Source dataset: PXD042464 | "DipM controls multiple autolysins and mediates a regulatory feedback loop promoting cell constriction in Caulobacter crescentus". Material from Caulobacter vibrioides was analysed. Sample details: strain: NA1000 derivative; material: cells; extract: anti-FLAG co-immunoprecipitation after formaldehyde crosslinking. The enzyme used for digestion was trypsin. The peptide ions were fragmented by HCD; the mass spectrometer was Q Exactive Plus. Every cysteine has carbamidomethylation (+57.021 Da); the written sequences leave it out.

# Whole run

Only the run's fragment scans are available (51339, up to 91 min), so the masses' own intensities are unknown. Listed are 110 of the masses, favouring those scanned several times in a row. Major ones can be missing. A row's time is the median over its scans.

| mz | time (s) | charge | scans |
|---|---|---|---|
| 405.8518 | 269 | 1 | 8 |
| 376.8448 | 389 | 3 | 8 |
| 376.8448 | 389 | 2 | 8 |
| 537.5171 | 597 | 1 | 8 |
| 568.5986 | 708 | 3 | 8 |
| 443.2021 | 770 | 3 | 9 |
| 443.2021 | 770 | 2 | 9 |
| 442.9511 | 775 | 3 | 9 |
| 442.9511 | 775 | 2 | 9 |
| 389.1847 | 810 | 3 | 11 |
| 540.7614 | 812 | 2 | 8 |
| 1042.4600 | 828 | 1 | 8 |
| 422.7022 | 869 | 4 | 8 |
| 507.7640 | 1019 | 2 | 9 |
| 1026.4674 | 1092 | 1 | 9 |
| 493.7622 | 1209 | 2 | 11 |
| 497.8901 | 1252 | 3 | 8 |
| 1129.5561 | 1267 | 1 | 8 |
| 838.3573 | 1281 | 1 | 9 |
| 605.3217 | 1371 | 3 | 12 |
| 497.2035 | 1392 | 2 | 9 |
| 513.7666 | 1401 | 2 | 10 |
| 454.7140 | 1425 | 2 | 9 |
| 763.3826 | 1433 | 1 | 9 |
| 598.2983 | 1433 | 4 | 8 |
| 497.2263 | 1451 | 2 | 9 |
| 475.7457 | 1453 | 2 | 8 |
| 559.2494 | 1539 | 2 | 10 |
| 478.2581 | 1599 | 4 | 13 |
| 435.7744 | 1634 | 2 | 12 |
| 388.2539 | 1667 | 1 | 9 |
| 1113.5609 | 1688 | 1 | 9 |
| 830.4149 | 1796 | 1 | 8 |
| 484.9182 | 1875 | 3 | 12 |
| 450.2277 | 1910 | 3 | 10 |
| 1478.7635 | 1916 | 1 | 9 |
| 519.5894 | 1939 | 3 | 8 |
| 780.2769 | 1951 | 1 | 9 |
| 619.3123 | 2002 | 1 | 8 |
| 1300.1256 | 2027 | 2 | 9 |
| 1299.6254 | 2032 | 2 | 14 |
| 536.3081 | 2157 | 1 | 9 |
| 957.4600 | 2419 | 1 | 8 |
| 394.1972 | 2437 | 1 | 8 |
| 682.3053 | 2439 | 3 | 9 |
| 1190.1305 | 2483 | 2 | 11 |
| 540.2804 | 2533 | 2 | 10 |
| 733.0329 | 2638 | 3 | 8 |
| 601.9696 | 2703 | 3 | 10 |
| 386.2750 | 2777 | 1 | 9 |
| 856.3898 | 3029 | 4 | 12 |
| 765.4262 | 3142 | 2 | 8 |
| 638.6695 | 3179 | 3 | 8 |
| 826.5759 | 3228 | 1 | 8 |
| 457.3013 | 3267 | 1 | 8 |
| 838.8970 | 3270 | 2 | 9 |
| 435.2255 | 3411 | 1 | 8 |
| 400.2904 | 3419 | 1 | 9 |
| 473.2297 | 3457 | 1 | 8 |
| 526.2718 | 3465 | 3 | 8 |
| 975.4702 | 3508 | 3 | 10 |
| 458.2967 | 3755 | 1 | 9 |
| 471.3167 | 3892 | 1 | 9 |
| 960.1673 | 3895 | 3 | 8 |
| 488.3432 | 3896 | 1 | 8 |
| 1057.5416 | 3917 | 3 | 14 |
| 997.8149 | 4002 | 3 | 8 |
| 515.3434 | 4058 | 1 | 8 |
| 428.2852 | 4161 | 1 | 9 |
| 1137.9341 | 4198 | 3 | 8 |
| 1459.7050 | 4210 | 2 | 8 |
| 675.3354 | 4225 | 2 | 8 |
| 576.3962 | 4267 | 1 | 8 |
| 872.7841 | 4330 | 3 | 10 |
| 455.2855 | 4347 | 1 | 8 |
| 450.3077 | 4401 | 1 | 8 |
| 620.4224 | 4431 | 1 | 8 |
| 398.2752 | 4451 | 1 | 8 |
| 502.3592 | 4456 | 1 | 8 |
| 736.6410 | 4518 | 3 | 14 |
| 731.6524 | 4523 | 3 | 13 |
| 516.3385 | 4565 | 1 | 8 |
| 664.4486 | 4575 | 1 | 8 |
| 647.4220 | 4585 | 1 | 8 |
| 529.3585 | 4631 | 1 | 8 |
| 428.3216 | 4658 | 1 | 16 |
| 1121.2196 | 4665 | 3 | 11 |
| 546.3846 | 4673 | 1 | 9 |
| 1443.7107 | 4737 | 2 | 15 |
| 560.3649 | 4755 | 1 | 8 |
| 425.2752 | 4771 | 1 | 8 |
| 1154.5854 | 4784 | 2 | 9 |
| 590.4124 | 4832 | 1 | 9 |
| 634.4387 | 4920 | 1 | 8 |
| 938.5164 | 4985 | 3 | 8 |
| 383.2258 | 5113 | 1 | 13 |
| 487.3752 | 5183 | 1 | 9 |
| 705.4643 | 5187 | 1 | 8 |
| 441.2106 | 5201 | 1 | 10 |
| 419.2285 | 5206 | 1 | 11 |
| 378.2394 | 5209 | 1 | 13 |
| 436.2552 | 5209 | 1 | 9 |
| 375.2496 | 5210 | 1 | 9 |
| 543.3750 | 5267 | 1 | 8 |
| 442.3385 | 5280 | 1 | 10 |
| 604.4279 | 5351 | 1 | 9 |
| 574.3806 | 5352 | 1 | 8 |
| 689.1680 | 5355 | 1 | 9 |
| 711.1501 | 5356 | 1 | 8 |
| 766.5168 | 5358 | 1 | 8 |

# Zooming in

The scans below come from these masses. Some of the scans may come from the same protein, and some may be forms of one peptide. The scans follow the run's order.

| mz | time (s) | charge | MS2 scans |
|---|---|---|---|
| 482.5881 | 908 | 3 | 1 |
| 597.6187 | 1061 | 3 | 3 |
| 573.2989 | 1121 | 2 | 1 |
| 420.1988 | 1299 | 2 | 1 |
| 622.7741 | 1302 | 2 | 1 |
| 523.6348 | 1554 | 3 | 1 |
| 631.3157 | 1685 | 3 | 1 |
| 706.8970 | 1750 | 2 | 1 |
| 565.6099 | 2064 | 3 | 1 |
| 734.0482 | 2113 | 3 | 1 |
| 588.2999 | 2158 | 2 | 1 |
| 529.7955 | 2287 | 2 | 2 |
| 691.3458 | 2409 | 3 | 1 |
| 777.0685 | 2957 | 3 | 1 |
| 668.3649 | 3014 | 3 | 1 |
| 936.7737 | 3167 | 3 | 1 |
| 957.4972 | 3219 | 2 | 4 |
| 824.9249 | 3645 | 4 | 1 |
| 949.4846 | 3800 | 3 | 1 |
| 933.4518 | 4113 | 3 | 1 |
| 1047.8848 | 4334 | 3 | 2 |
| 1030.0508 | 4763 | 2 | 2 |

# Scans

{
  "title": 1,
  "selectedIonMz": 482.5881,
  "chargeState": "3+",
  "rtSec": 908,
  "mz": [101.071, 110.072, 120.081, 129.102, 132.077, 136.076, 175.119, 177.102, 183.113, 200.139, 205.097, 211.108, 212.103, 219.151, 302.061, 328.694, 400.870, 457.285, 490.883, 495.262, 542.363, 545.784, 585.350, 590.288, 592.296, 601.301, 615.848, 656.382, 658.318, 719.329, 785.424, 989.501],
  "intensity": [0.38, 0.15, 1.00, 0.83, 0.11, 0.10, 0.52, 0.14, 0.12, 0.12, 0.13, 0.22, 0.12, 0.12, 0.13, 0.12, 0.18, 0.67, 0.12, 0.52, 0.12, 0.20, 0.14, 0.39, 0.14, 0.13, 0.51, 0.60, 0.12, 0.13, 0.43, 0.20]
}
Best match: LNQTGFEAQGPKR [firm]
Protein: Endoglucanase (CCNA_02310, A0A0H3C8R3)
Annotated peaks: 101.071 is immonium Q, 120.081 is immonium F, 175.119 is y1, 177.102 is int GF-CO, 200.139 is a2, 205.097 is int GF, 211.108 is b2-NH3, 328.694 is y6++, 457.285 is y4, 495.262 is y9++, 545.784 is y10++, 585.350 is y5, 601.301 is y11-NH3++, 656.382 is y6, 658.318 is y12-NH3++, 785.424 is y7

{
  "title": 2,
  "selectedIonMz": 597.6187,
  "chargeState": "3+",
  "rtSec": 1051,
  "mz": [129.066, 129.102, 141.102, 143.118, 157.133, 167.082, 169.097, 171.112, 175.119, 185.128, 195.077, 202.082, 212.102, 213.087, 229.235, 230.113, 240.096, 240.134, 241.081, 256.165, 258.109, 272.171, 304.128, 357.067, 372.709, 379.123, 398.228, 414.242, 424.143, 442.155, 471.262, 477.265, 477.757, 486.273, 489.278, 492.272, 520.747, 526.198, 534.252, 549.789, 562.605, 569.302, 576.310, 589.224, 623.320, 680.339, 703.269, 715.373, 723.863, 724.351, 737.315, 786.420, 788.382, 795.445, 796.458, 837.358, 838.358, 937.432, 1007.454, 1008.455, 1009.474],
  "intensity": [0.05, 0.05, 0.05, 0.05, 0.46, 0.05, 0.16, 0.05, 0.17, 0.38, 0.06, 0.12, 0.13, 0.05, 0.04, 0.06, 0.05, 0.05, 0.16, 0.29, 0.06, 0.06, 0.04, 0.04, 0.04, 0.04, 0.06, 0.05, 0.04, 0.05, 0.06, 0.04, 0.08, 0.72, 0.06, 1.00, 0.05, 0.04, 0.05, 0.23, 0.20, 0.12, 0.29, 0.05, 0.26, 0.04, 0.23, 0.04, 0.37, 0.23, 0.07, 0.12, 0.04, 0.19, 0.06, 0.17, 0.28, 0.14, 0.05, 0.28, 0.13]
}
Best match: not identified

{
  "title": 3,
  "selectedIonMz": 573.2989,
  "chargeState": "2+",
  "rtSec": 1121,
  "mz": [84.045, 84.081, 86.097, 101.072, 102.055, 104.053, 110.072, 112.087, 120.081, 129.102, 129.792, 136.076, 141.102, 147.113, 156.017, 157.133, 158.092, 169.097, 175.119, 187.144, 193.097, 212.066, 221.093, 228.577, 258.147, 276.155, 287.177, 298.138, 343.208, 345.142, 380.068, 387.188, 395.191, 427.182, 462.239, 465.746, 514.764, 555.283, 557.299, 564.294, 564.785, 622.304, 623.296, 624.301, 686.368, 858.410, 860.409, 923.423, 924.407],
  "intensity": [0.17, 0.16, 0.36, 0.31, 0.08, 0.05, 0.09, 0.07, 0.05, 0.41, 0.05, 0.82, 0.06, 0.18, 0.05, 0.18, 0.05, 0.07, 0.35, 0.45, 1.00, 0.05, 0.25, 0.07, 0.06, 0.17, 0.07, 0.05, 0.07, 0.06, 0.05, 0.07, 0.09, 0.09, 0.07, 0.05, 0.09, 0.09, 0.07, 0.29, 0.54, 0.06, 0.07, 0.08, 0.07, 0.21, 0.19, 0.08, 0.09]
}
Best match: unknown

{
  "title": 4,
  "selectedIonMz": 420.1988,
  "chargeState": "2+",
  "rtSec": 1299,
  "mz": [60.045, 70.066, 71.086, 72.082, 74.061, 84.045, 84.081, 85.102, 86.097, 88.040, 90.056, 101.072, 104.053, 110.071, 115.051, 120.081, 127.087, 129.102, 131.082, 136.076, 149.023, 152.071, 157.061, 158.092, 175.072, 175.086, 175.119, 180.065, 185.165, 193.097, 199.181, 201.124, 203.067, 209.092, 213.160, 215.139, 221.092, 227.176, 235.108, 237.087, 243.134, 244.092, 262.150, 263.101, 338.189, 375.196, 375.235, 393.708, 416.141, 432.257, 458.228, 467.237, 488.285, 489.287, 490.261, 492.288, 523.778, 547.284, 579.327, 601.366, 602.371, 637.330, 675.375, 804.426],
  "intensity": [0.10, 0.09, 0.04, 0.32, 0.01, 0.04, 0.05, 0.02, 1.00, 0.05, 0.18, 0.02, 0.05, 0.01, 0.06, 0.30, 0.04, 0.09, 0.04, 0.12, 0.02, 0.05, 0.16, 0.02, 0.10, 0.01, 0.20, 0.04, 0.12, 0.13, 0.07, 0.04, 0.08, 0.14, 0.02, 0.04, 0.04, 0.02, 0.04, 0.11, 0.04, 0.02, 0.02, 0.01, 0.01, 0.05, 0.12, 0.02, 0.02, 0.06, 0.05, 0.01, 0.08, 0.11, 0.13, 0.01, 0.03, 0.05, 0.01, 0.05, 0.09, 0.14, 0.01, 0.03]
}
Best match: SDFDSLR [firm]
Protein: Flagellin FljK (fljK, P18913) (or a close relative)
Annotated peaks: 60.045 is a1, 86.097 is immonium L/I, 88.040 is immonium D, 120.081 is immonium F, 158.092 is y1-NH3, 175.072 is a2, 175.119 is y1, 201.124 is int SL, 203.067 is b2, 235.108 is int DF-CO, 263.101 is int DF, 375.235 is y3, 490.261 is y4, 637.330 is y5

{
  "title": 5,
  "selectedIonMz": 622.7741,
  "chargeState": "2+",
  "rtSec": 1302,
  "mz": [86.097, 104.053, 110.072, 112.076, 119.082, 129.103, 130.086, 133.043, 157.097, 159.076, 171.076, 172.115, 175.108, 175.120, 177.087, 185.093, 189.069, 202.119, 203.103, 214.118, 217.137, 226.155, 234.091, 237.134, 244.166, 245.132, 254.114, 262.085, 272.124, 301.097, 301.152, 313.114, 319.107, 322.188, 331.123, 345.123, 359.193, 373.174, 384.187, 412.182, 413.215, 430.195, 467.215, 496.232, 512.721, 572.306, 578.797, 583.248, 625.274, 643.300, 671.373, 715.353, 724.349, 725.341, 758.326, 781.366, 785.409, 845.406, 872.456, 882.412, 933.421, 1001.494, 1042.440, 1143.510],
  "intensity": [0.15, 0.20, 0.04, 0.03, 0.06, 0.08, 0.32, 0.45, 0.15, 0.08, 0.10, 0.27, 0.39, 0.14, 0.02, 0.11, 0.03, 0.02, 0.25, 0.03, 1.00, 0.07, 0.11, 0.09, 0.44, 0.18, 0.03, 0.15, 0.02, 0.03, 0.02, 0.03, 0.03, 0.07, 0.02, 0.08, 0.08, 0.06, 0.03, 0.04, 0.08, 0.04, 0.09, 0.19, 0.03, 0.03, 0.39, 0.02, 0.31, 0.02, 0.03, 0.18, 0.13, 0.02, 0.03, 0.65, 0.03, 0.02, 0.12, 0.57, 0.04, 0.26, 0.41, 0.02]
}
Best match: none found

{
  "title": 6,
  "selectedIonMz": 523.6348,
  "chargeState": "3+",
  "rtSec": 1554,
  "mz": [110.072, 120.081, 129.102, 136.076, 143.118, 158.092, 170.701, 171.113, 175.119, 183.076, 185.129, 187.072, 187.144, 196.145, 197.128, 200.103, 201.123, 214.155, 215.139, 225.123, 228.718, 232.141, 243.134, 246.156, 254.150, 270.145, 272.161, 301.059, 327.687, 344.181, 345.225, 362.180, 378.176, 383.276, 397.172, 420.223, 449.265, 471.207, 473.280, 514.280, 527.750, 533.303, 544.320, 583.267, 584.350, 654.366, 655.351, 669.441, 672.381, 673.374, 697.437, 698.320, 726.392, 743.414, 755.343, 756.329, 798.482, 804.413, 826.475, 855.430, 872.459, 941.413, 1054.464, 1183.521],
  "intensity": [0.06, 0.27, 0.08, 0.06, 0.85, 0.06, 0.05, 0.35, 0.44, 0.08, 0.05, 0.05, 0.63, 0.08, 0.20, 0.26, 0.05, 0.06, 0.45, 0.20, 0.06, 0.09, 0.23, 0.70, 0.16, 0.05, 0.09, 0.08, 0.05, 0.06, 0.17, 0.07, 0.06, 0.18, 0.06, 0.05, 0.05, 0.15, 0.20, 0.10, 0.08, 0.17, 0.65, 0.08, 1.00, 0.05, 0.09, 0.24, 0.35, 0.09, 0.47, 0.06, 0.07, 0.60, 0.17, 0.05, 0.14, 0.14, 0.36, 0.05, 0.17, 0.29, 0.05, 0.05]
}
Best match: RIISNLEAQAQVAR [firm]
Protein: non-specific protein-tyrosine kinase (CCNA_00163, A0A0H3C4L4)
Annotated peaks: 143.118 is int VA-CO, 158.092 is y1-NH3, 171.113 is int VA, 175.119 is y1, 200.103 is int AQ, 201.123 is int IS, 215.139 is int LE-CO, 225.123 is int LE-H2O, 243.134 is int LE, 246.156 is y2, 345.225 is y3, 383.276 is b3, 449.265 is b8++, 473.280 is y4, 544.320 is y5, 584.350 is b5, 655.351 is y6-NH3, 669.441 is a6, 672.381 is y6, 697.437 is b6, 726.392 is y7-NH3, 743.414 is y7, 798.482 is a7, 826.475 is b7, 855.430 is y8-NH3, 872.459 is y8

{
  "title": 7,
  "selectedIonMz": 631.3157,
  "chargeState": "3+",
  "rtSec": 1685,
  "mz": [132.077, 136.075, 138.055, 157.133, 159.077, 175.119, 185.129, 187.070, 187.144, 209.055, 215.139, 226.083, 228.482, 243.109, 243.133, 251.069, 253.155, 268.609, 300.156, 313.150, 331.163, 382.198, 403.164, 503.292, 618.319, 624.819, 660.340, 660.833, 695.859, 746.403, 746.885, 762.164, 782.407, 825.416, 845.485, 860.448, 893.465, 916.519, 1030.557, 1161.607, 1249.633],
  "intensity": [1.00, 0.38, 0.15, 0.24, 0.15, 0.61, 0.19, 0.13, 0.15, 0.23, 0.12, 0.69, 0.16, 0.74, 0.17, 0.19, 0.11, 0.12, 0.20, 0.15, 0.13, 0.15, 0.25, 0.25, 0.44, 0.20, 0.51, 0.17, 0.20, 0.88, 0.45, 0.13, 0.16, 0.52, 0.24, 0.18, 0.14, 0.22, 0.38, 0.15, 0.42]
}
Best match: NQSATAASMNAVKDSLQR [firm]
Protein: Flagellin FljK (fljK, P18913)
Annotated peaks: 159.077 is int SA, 175.119 is y1, 226.083 is b2-NH3, 243.109 is b2, 313.150 is int KDS-H2O, 331.163 is int KDS, 503.292 is y4, 618.319 is y5, 624.819 is y11++, 660.340 is y12++, 695.859 is y13++, 825.416 is y16++, 845.485 is y7, 916.519 is y8, 1030.557 is y9, 1161.607 is y10

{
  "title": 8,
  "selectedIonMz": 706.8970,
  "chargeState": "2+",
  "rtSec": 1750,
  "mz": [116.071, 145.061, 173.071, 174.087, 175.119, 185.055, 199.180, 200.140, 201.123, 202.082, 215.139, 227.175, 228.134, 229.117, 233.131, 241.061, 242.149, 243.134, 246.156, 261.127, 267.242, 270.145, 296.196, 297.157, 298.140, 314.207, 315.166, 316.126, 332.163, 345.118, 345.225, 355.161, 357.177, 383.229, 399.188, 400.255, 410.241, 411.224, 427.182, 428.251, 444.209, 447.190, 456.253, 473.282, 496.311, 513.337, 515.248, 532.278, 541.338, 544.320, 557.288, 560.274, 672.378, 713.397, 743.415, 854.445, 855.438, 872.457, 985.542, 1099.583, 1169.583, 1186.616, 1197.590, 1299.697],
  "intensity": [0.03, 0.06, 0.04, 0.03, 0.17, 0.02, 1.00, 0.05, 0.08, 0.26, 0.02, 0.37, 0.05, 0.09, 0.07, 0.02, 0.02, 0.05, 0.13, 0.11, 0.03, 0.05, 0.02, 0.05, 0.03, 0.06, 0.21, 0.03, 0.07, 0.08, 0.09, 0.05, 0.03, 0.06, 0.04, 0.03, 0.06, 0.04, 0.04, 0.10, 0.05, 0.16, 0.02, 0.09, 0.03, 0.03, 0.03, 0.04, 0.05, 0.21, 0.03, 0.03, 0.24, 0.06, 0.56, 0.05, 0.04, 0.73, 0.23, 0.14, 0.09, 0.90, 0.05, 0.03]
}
Against scan 6, the neutral mass is about 156.10 Da lighter. Recurring here: scan 6's y1, y2, y3, y4, y5, y6, y7 and y8. Shifted by that mass: scan 6's b3 to 227.175 (b2 here), b5 to 428.251 (b4 here), b6 to 541.338 (b5 here).
Best match: IISNLEAQAQVAR [firm]
Protein: non-specific protein-tyrosine kinase (CCNA_00163, A0A0H3C4L4)
Annotated peaks: 174.087 is int SN-CO, 175.119 is y1, 199.180 is a2, 200.140 is int NL-CO, 201.123 is int IS, 202.082 is int SN, 215.139 is int LE-CO, 227.175 is b2, 228.134 is int NL, 243.134 is int LE, 246.156 is y2, 296.196 is b3-H2O, 297.157 is int ISN-H2O, 314.207 is b3, 315.166 is int ISN, 345.225 is y3, 357.177 is int NLE, 400.255 is a4, 410.241 is b4-H2O, 411.224 is b4-NH3, 428.251 is b4, 444.209 is int SNLE, 456.253 is y4-NH3, 473.282 is y4, 513.337 is a5, 541.338 is b5, 544.320 is y5, 672.378 is y6, 743.415 is y7, 854.445 is y8-H2O, 855.438 is y8-NH3, 872.457 is y8, 985.542 is y9, 1099.583 is y10, 1169.583 is y11-NH3, 1186.616 is y11, 1299.697 is y12

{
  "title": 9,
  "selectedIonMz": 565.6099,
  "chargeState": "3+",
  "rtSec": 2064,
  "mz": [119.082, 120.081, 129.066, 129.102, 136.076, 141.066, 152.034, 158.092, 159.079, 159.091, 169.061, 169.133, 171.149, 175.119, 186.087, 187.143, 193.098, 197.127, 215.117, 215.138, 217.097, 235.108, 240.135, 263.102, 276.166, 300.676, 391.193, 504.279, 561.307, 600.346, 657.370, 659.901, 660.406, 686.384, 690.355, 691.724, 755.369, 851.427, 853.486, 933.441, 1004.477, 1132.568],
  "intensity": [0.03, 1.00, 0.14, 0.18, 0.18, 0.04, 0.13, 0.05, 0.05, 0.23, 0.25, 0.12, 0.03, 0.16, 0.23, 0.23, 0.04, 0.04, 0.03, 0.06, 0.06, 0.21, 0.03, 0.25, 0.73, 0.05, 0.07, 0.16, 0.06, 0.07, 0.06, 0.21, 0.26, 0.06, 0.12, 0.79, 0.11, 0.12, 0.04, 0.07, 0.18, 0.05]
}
Best match: FDATQKANEWLDTR [firm]
Protein: non-specific protein-tyrosine kinase (CCNA_00163, A0A0H3C4L4)
Annotated peaks: 120.081 is immonium F, 158.092 is y1-NH3, 159.091 is immonium W, 175.119 is y1, 186.087 is int AN, 235.108 is a2, 263.102 is b2, 276.166 is y2, 391.193 is y3, 504.279 is y4, 690.355 is y5, 933.441 is y7, 1004.477 is y8, 1132.568 is y9

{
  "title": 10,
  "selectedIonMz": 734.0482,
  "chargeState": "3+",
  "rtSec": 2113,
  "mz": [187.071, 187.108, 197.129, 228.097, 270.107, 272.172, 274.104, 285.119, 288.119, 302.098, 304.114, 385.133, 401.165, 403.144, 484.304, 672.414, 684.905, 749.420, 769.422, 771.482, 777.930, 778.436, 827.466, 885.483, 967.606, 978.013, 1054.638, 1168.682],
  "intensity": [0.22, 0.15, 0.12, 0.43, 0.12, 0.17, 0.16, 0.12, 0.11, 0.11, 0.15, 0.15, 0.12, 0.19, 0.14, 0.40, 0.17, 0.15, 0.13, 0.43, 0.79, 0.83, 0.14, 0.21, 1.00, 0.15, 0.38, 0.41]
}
Best match: GSTGEDVGESLNSPVVQQLRK [firm]
Protein: non-specific protein-tyrosine kinase (CCNA_00163, A0A0H3C4L4)
Annotated peaks: 187.071 is int GE, 197.129 is int PV, 228.097 is b3-H2O, 270.107 is int TGE-H2O, 274.104 is int GES, 285.119 is b4-H2O, 288.119 is int TGE, 302.098 is int GED, 401.165 is int GEDV, 403.144 is int TGED, 484.304 is y8++, 672.414 is y5, 684.905 is y12++, 749.420 is y13++, 769.422 is y14-NH3++, 771.482 is y6, 777.930 is y14++, 778.436 is y14++ M+1, 827.466 is y15++, 967.606 is y8, 978.013 is y18++, 1054.638 is y9, 1168.682 is y10

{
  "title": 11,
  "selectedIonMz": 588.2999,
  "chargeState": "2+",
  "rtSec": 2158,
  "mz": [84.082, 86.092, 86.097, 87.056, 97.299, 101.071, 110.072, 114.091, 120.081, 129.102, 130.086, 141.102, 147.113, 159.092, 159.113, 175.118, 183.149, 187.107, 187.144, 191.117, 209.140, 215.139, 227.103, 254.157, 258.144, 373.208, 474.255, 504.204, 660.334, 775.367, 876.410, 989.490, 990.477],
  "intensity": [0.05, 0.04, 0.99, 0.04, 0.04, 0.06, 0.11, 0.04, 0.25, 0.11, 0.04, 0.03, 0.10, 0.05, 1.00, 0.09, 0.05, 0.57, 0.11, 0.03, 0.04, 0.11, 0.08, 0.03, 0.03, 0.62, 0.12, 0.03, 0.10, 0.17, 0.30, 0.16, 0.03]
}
Best match: SVITDWTPEK [firm]
Protein: JmjC domain-containing protein (CCNA_02359, A0A0H3CBW1)
Annotated peaks: 84.082 is immonium K-NH3, 86.097 is immonium L/I, 129.102 is y1-H2O, 130.086 is y1-NH3, 147.113 is y1, 159.092 is immonium W, 159.113 is a2, 187.107 is b2, 187.144 is int IT-CO, 215.139 is int IT, 227.103 is int PE, 258.144 is y2-H2O, 373.208 is y3, 474.255 is y4, 660.334 is y5, 775.367 is y6, 876.410 is y7, 989.490 is y8

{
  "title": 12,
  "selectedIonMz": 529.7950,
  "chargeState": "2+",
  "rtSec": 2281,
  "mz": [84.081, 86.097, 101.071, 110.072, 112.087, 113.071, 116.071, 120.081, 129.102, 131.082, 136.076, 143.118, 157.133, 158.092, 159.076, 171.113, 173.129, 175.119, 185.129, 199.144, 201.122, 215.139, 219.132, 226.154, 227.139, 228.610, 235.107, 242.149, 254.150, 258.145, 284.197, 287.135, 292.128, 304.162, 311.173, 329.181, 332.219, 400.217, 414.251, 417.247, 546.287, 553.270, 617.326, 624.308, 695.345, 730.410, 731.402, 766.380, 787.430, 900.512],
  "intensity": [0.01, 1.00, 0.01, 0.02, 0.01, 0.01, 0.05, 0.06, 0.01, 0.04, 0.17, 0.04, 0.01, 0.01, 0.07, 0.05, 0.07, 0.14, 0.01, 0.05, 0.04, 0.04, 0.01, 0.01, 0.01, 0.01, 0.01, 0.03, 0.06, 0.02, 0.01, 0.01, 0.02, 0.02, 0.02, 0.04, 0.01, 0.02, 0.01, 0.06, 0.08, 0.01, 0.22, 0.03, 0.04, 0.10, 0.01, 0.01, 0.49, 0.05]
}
Best match: ASIGLAELER [firm]
Protein: non-specific protein-tyrosine kinase (CCNA_00163, A0A0H3C4L4)
Annotated peaks: 86.097 is immonium L/I, 112.087 is immonium R-NH3, 131.082 is a2, 143.118 is int IG-CO, 157.133 is int LA-CO, 158.092 is y1-NH3, 159.076 is b2, 171.113 is int IG, 173.129 is int SI-CO, 175.119 is y1, 185.129 is int LA, 201.122 is int SI, 242.149 is int GLA, 254.150 is b3-H2O, 258.145 is int SIG, 284.197 is int IGL, 287.135 is y2-NH3, 304.162 is y2, 311.173 is b4-H2O, 329.181 is b4, 400.217 is y3-NH3, 417.247 is y3, 546.287 is y4, 617.326 is y5, 730.410 is y6, 787.430 is y7, 900.512 is y8

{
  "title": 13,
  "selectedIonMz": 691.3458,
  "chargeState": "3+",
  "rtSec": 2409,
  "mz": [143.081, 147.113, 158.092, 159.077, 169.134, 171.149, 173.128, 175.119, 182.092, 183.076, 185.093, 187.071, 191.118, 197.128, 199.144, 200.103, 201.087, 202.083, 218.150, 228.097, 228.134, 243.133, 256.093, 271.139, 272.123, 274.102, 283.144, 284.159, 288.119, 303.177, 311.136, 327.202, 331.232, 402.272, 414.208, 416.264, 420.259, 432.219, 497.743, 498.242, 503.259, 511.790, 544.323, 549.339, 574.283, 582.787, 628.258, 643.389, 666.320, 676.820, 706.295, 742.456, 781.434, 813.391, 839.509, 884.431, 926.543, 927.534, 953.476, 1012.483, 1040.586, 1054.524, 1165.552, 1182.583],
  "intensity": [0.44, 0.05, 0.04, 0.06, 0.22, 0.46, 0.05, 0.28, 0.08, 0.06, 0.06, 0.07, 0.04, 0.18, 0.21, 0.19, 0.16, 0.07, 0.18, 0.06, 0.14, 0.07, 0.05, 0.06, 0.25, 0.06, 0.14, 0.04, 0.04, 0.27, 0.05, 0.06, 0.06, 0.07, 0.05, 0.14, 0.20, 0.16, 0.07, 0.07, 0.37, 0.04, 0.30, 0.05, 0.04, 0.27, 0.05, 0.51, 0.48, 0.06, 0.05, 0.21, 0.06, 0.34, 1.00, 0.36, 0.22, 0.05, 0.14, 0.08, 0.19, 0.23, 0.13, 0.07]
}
Against scan 10, the neutral mass is about 128.11 Da lighter. Shifted by that mass, divided by the ion's charge: scan 10's y6 to 643.389 (y5 here), y8 to 839.509 (y7 here), y8++ to 420.259 (y7++ here), y9 to 926.543 (y8 here), y10 to 1040.586 (y9 here).
Best match: GSTGEDVGESLNSPVVQQLR [good]
Protein: non-specific protein-tyrosine kinase (CCNA_00163, A0A0H3C4L4)
Annotated peaks: 158.092 is y1-NH3, 175.119 is y1, 228.097 is b3-H2O, 256.093 is int GES-H2O, 272.123 is int DVG, 274.102 is int GES, 284.159 is int SPV, 288.119 is int TGE, 327.202 is int VVQ, 416.264 is y3, 420.259 is y7++, 511.790 is y9-H2O++, 544.323 is y4, 628.258 is b7-H2O, 643.389 is y5, 742.456 is y6, 839.509 is y7, 926.543 is y8, 1040.586 is y9

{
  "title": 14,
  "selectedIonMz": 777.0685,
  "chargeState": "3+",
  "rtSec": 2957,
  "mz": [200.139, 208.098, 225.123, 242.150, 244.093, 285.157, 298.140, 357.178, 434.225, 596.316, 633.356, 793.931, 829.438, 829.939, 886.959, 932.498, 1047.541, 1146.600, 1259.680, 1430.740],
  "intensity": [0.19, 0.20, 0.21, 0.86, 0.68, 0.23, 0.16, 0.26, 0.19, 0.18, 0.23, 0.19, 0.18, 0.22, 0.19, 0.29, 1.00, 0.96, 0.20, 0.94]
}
Best match: LQDSLDAGVGNLVDADLAKESAK [firm]
Protein: Flagellin FljK (fljK, P18913) (or a close relative)
Annotated peaks: 200.139 is y2-H2O, 225.123 is b2-NH3, 242.150 is b2, 244.093 is int QD, 285.157 is int GNL, 357.178 is b3, 434.225 is y4, 633.356 is y6, 793.931 is y16++, 829.438 is y17++, 829.939 is y17++ M+1, 886.959 is y18++, 932.498 is y9, 1047.541 is y10, 1146.600 is y11, 1259.680 is y12, 1430.740 is y14

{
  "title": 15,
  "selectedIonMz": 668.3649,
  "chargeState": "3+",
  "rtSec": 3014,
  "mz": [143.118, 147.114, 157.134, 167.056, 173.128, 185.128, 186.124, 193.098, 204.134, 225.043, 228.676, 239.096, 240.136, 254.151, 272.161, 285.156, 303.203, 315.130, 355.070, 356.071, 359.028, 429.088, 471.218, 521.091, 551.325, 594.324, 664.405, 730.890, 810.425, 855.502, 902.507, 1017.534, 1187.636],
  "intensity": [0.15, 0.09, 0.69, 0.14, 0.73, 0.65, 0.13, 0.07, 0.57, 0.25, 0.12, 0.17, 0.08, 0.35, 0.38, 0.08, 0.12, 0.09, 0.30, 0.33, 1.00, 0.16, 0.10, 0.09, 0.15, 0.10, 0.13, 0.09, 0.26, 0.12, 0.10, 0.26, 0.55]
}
Best match: LASLGTSSVGLDTHLTFVGK [firm]
Protein: Flagellin FljK (fljK, P18913)
Annotated peaks: 147.114 is y1, 157.134 is a2, 185.128 is b2, 186.124 is y2-H2O, 204.134 is y2, 254.151 is b3-H2O, 272.161 is b3, 303.203 is y3, 551.325 is y5, 594.324 is y11++, 664.405 is y6, 730.890 is y14++, 902.507 is y8, 1017.534 is y9, 1187.636 is y11

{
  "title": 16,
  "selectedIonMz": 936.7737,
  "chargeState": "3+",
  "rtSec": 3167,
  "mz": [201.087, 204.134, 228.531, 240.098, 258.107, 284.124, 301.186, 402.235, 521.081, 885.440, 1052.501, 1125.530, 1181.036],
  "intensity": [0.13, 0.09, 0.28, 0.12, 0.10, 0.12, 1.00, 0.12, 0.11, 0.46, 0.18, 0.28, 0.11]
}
Best match: ETAEQFAFDPEWDKGAQEVDLTPGK [tentative]
Protein: JmjC domain-containing protein (CCNA_02359, A0A0H3CBW1), if the peptide is right
Annotated peaks: 201.087 is int AE, 204.134 is y2, 240.098 is int EQ-H2O, 258.107 is int EQ, 284.124 is b3-H2O, 301.186 is y3, 402.235 is y4, 885.440 is y16++, 1125.530 is y20++

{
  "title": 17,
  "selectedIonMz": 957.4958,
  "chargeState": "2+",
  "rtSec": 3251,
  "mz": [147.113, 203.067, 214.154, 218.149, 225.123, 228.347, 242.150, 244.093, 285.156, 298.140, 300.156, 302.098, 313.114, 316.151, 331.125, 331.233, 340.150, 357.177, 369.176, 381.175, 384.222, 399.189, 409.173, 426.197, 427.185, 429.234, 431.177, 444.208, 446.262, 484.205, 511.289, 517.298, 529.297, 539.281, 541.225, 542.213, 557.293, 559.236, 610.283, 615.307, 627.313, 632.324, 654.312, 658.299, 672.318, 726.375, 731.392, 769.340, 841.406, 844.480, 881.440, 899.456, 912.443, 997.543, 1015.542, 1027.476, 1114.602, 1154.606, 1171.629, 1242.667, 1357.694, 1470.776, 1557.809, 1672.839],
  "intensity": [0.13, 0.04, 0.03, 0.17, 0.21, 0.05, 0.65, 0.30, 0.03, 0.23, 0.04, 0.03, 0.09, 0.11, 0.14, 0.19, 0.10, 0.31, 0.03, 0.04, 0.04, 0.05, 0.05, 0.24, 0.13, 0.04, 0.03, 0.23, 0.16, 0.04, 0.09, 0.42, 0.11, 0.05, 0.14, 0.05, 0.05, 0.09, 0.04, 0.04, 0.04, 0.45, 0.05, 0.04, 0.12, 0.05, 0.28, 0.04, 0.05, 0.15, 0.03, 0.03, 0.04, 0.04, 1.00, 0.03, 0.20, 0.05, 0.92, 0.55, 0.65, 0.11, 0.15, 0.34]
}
Relative to scan 14, the neutral mass is about 415.21 Da lighter. The peaks in common include scan 14's b2 and b3. Shifted by that mass: scan 14's y6 to 218.149 (y2 here), y9 to 517.298 (y5 here), y10 to 632.324 (y6 here), y11 to 731.392 (y7 here), y12 to 844.480 (y8 here).
Best match: LQDSLDAGVGNLVDADLAK [firm]
Protein: Flagellin FljK (fljK, P18913) (or a close relative)
Annotated peaks: 147.113 is y1, 203.067 is int DS, 214.154 is a2, 218.149 is y2, 225.123 is b2-NH3, 242.150 is b2, 244.093 is int QD, 285.156 is int GNL, 298.140 is int DSL-H2O, 300.156 is int LDA, 302.098 is int DAD, 313.114 is int QDS-H2O, 316.151 is int DSL, 331.125 is int QDS, 331.233 is y3, 340.150 is b3-NH3, 357.177 is b3, 384.222 is int VGNL, 426.197 is b4-H2O, 427.185 is b4-NH3, 429.234 is y4-NH3, 431.177 is int DSLD, 444.208 is b4, 446.262 is y4, 517.298 is y5, 529.297 is a5, 539.281 is b5-H2O, 557.293 is b5, 632.324 is y6, 654.312 is b6-H2O, 672.318 is b6, 731.392 is y7, 844.480 is y8, 881.440 is b9-H2O, 1015.542 is y10, 1114.602 is y11, 1154.606 is y12-NH3, 1171.629 is y12, 1242.667 is y13, 1357.694 is y14, 1470.776 is y15, 1557.809 is y16, 1672.839 is y17

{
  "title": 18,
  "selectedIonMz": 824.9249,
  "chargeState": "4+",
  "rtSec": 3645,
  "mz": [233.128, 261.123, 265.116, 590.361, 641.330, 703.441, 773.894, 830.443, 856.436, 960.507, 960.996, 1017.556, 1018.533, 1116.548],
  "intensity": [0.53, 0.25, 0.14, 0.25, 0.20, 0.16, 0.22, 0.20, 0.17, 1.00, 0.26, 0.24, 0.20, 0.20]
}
Best match: ELKLEQDPYFNPYLSNAEGAGAWLSTVRK [good]
Protein: non-specific protein-tyrosine kinase (CCNA_00163, A0A0H3C4L4)
Annotated peaks: 233.128 is int PY-CO, 261.123 is int PY, 590.361 is y5, 703.441 is y6, 773.894 is y15++, 830.443 is y16++, 856.436 is b7, 960.507 is y18++, 1116.548 is b9

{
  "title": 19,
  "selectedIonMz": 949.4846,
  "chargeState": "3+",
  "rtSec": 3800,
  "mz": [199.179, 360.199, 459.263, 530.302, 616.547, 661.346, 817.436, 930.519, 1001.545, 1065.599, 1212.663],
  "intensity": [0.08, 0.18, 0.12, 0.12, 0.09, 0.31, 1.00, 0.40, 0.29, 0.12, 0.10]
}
Best match: LLGGADRPTAIFASNDDMALGVMAVANR [good]
Protein: LacI-family transcriptional regulator (CCNA_02132, A0A0H3C9V7)
Annotated peaks: 199.179 is a2, 360.199 is y3, 459.263 is y4, 530.302 is y5, 661.346 is y6, 817.436 is y8, 930.519 is y9, 1001.545 is y10, 1065.599 is b11, 1212.663 is b12

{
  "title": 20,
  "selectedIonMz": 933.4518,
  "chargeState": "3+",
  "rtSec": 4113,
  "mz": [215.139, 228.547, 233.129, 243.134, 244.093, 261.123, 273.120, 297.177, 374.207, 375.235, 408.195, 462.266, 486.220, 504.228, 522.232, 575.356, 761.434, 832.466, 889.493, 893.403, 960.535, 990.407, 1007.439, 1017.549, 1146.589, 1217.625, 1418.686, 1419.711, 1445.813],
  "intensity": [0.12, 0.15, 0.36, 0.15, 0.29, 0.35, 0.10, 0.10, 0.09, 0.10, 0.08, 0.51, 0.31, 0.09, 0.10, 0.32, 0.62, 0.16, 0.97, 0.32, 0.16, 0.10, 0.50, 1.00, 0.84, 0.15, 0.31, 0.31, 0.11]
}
Best match: LEQDPYFNPYLSNAEGAGAWLSTVR [firm]
Protein: non-specific protein-tyrosine kinase (CCNA_00163, A0A0H3C4L4)
Annotated peaks: 215.139 is a2, 233.129 is int PY-CO, 243.134 is b2, 244.093 is int QD, 261.123 is int PY, 273.120 is int SNA, 374.207 is int PYL, 375.235 is y3, 408.195 is int PYF, 462.266 is y4, 486.220 is b4, 522.232 is int PYFN, 575.356 is y5, 761.434 is y6, 832.466 is y7, 889.493 is y8, 893.403 is b7, 960.535 is y9, 1007.439 is b8, 1017.549 is y10, 1146.589 is y11, 1217.625 is y12, 1418.686 is y14

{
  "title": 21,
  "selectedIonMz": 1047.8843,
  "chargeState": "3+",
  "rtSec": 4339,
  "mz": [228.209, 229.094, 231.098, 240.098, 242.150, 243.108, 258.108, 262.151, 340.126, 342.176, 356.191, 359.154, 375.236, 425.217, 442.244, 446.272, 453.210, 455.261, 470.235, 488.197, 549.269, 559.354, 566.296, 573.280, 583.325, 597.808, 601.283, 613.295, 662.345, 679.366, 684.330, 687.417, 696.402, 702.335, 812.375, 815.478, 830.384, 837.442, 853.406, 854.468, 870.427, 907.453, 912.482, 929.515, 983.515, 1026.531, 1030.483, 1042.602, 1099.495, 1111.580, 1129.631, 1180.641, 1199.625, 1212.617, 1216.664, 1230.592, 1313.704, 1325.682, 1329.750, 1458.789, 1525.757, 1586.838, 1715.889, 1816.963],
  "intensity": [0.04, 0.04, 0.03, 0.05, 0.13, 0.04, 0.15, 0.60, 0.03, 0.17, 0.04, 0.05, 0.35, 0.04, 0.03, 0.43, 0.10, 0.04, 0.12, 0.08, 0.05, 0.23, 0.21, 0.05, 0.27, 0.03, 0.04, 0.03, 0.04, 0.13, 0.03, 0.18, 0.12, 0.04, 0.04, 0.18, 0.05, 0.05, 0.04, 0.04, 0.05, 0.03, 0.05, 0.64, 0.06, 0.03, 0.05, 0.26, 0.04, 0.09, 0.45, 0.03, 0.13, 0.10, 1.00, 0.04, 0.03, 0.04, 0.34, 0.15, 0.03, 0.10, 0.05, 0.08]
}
Best match: IQNNLLSAEGATLTEQEISSLNQQLALSR [firm]
Protein: non-specific protein-tyrosine kinase (CCNA_00163, A0A0H3C4L4)
Annotated peaks: 229.094 is int NN, 231.098 is int TE, 240.098 is int EQ-H2O, 242.150 is b2, 243.108 is int QN, 258.108 is int EQ, 262.151 is y2, 342.176 is int NNL, 356.191 is b3, 359.154 is int TEQ, 375.236 is y3, 446.272 is y4, 453.210 is b4-NH3, 455.261 is int NNLL, 470.235 is b4, 488.197 is int TEQE, 559.354 is y5, 566.296 is b5-NH3, 583.325 is b5, 679.366 is b6-NH3, 687.417 is y6, 696.402 is b6, 815.478 is y7, 837.442 is b8-NH3, 854.468 is b8, 912.482 is y8-NH3, 929.515 is y8, 983.515 is b9, 1042.602 is y9, 1111.580 is b11, 1129.631 is y10, 1199.625 is y11-NH3, 1212.617 is b12, 1216.664 is y11, 1329.750 is y12, 1458.789 is y13, 1586.838 is y14, 1715.889 is y15, 1816.963 is y16

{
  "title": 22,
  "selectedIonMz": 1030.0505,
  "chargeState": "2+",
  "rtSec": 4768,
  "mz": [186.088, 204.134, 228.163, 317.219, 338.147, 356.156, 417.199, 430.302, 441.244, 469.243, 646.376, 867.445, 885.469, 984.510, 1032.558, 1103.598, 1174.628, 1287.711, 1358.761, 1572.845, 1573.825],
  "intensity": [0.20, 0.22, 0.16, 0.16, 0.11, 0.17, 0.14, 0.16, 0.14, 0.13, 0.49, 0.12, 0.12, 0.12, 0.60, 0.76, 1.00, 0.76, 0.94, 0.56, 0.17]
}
Best match: GQSTIDVALAAGDTITDLLGK [firm]
Protein: Flagellin FljK (fljK, P18913) (or a close relative)
Annotated peaks: 186.088 is b2, 204.134 is y2, 317.219 is y3, 356.156 is b4-H2O, 417.199 is int STID, 430.302 is y4, 469.243 is b5-H2O, 646.376 is y6, 867.445 is b9-H2O, 885.469 is b9, 1032.558 is y10, 1103.598 is y11, 1174.628 is y12, 1287.711 is y13, 1358.761 is y14, 1572.845 is y16

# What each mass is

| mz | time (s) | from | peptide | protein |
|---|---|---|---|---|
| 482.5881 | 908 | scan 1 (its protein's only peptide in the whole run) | LNQTGFEAQGPKR | Endoglucanase (A0A0H3C8R3) (rests on one peptide) |
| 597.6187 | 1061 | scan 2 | unknown | - |
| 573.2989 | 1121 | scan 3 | unknown | - |
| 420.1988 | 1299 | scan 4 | SDFDSLR | fljK (or a close relative) |
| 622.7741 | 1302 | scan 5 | unknown | - |
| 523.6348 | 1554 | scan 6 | RIISNLEAQAQVAR | non-specific protein-tyrosine kinase (A0A0H3C4L4) |
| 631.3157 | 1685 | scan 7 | NQSATAASMNAVKDSLQR | fljK |
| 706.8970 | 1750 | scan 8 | IISNLEAQAQVAR | non-specific protein-tyrosine kinase (A0A0H3C4L4) |
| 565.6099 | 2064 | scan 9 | FDATQKANEWLDTR | non-specific protein-tyrosine kinase (A0A0H3C4L4) |
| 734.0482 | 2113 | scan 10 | GSTGEDVGESLNSPVVQQLRK | non-specific protein-tyrosine kinase (A0A0H3C4L4) |
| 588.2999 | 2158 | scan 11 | SVITDWTPEK | JmjC domain-containing protein (A0A0H3CBW1) |
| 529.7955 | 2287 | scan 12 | ASIGLAELER | non-specific protein-tyrosine kinase (A0A0H3C4L4) |
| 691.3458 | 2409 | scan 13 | GSTGEDVGESLNSPVVQQLR | non-specific protein-tyrosine kinase (A0A0H3C4L4) |
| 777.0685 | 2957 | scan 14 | LQDSLDAGVGNLVDADLAKESAK | fljK (or a close relative) |
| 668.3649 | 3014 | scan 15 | LASLGTSSVGLDTHLTFVGK | fljK |
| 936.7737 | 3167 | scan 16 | ETAEQFAFDPEWDKGAQEVDLTPGK (uncertain) | JmjC domain-containing protein (A0A0H3CBW1), if the peptide is right |
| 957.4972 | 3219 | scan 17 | LQDSLDAGVGNLVDADLAK | fljK (or a close relative) |
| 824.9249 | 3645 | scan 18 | ELKLEQDPYFNPYLSNAEGAGAWLSTVRK | non-specific protein-tyrosine kinase (A0A0H3C4L4) |
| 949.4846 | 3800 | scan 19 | LLGGADRPTAIFASNDDMALGVMAVANR | LacI-family transcriptional regulator (A0A0H3C9V7) |
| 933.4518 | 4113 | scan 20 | LEQDPYFNPYLSNAEGAGAWLSTVR | non-specific protein-tyrosine kinase (A0A0H3C4L4) |
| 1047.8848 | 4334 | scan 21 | IQNNLLSAEGATLTEQEISSLNQQLALSR | non-specific protein-tyrosine kinase (A0A0H3C4L4) |
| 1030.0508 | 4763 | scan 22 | GQSTIDVALAAGDTITDLLGK | fljK (or a close relative) |

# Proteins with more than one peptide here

- Scans 4, 7, 14, 15, 17 and 22: 6 peptides of Flagellin FljK (fljK, P18913). These scans cover residues 54-92, 115-121 and 201-243 of its 273 residues. 4 of the peptides could also come from a close relative.
- Scans 6, 8, 9, 10, 12, 13, 18, 20 and 21: 9 peptides of non-specific protein-tyrosine kinase (CCNA_00163, A0A0H3C4L4). These scans cover residues 110-138, 209-222, 242-270, 290-310, 353-366 and 389-398 of its 739 residues.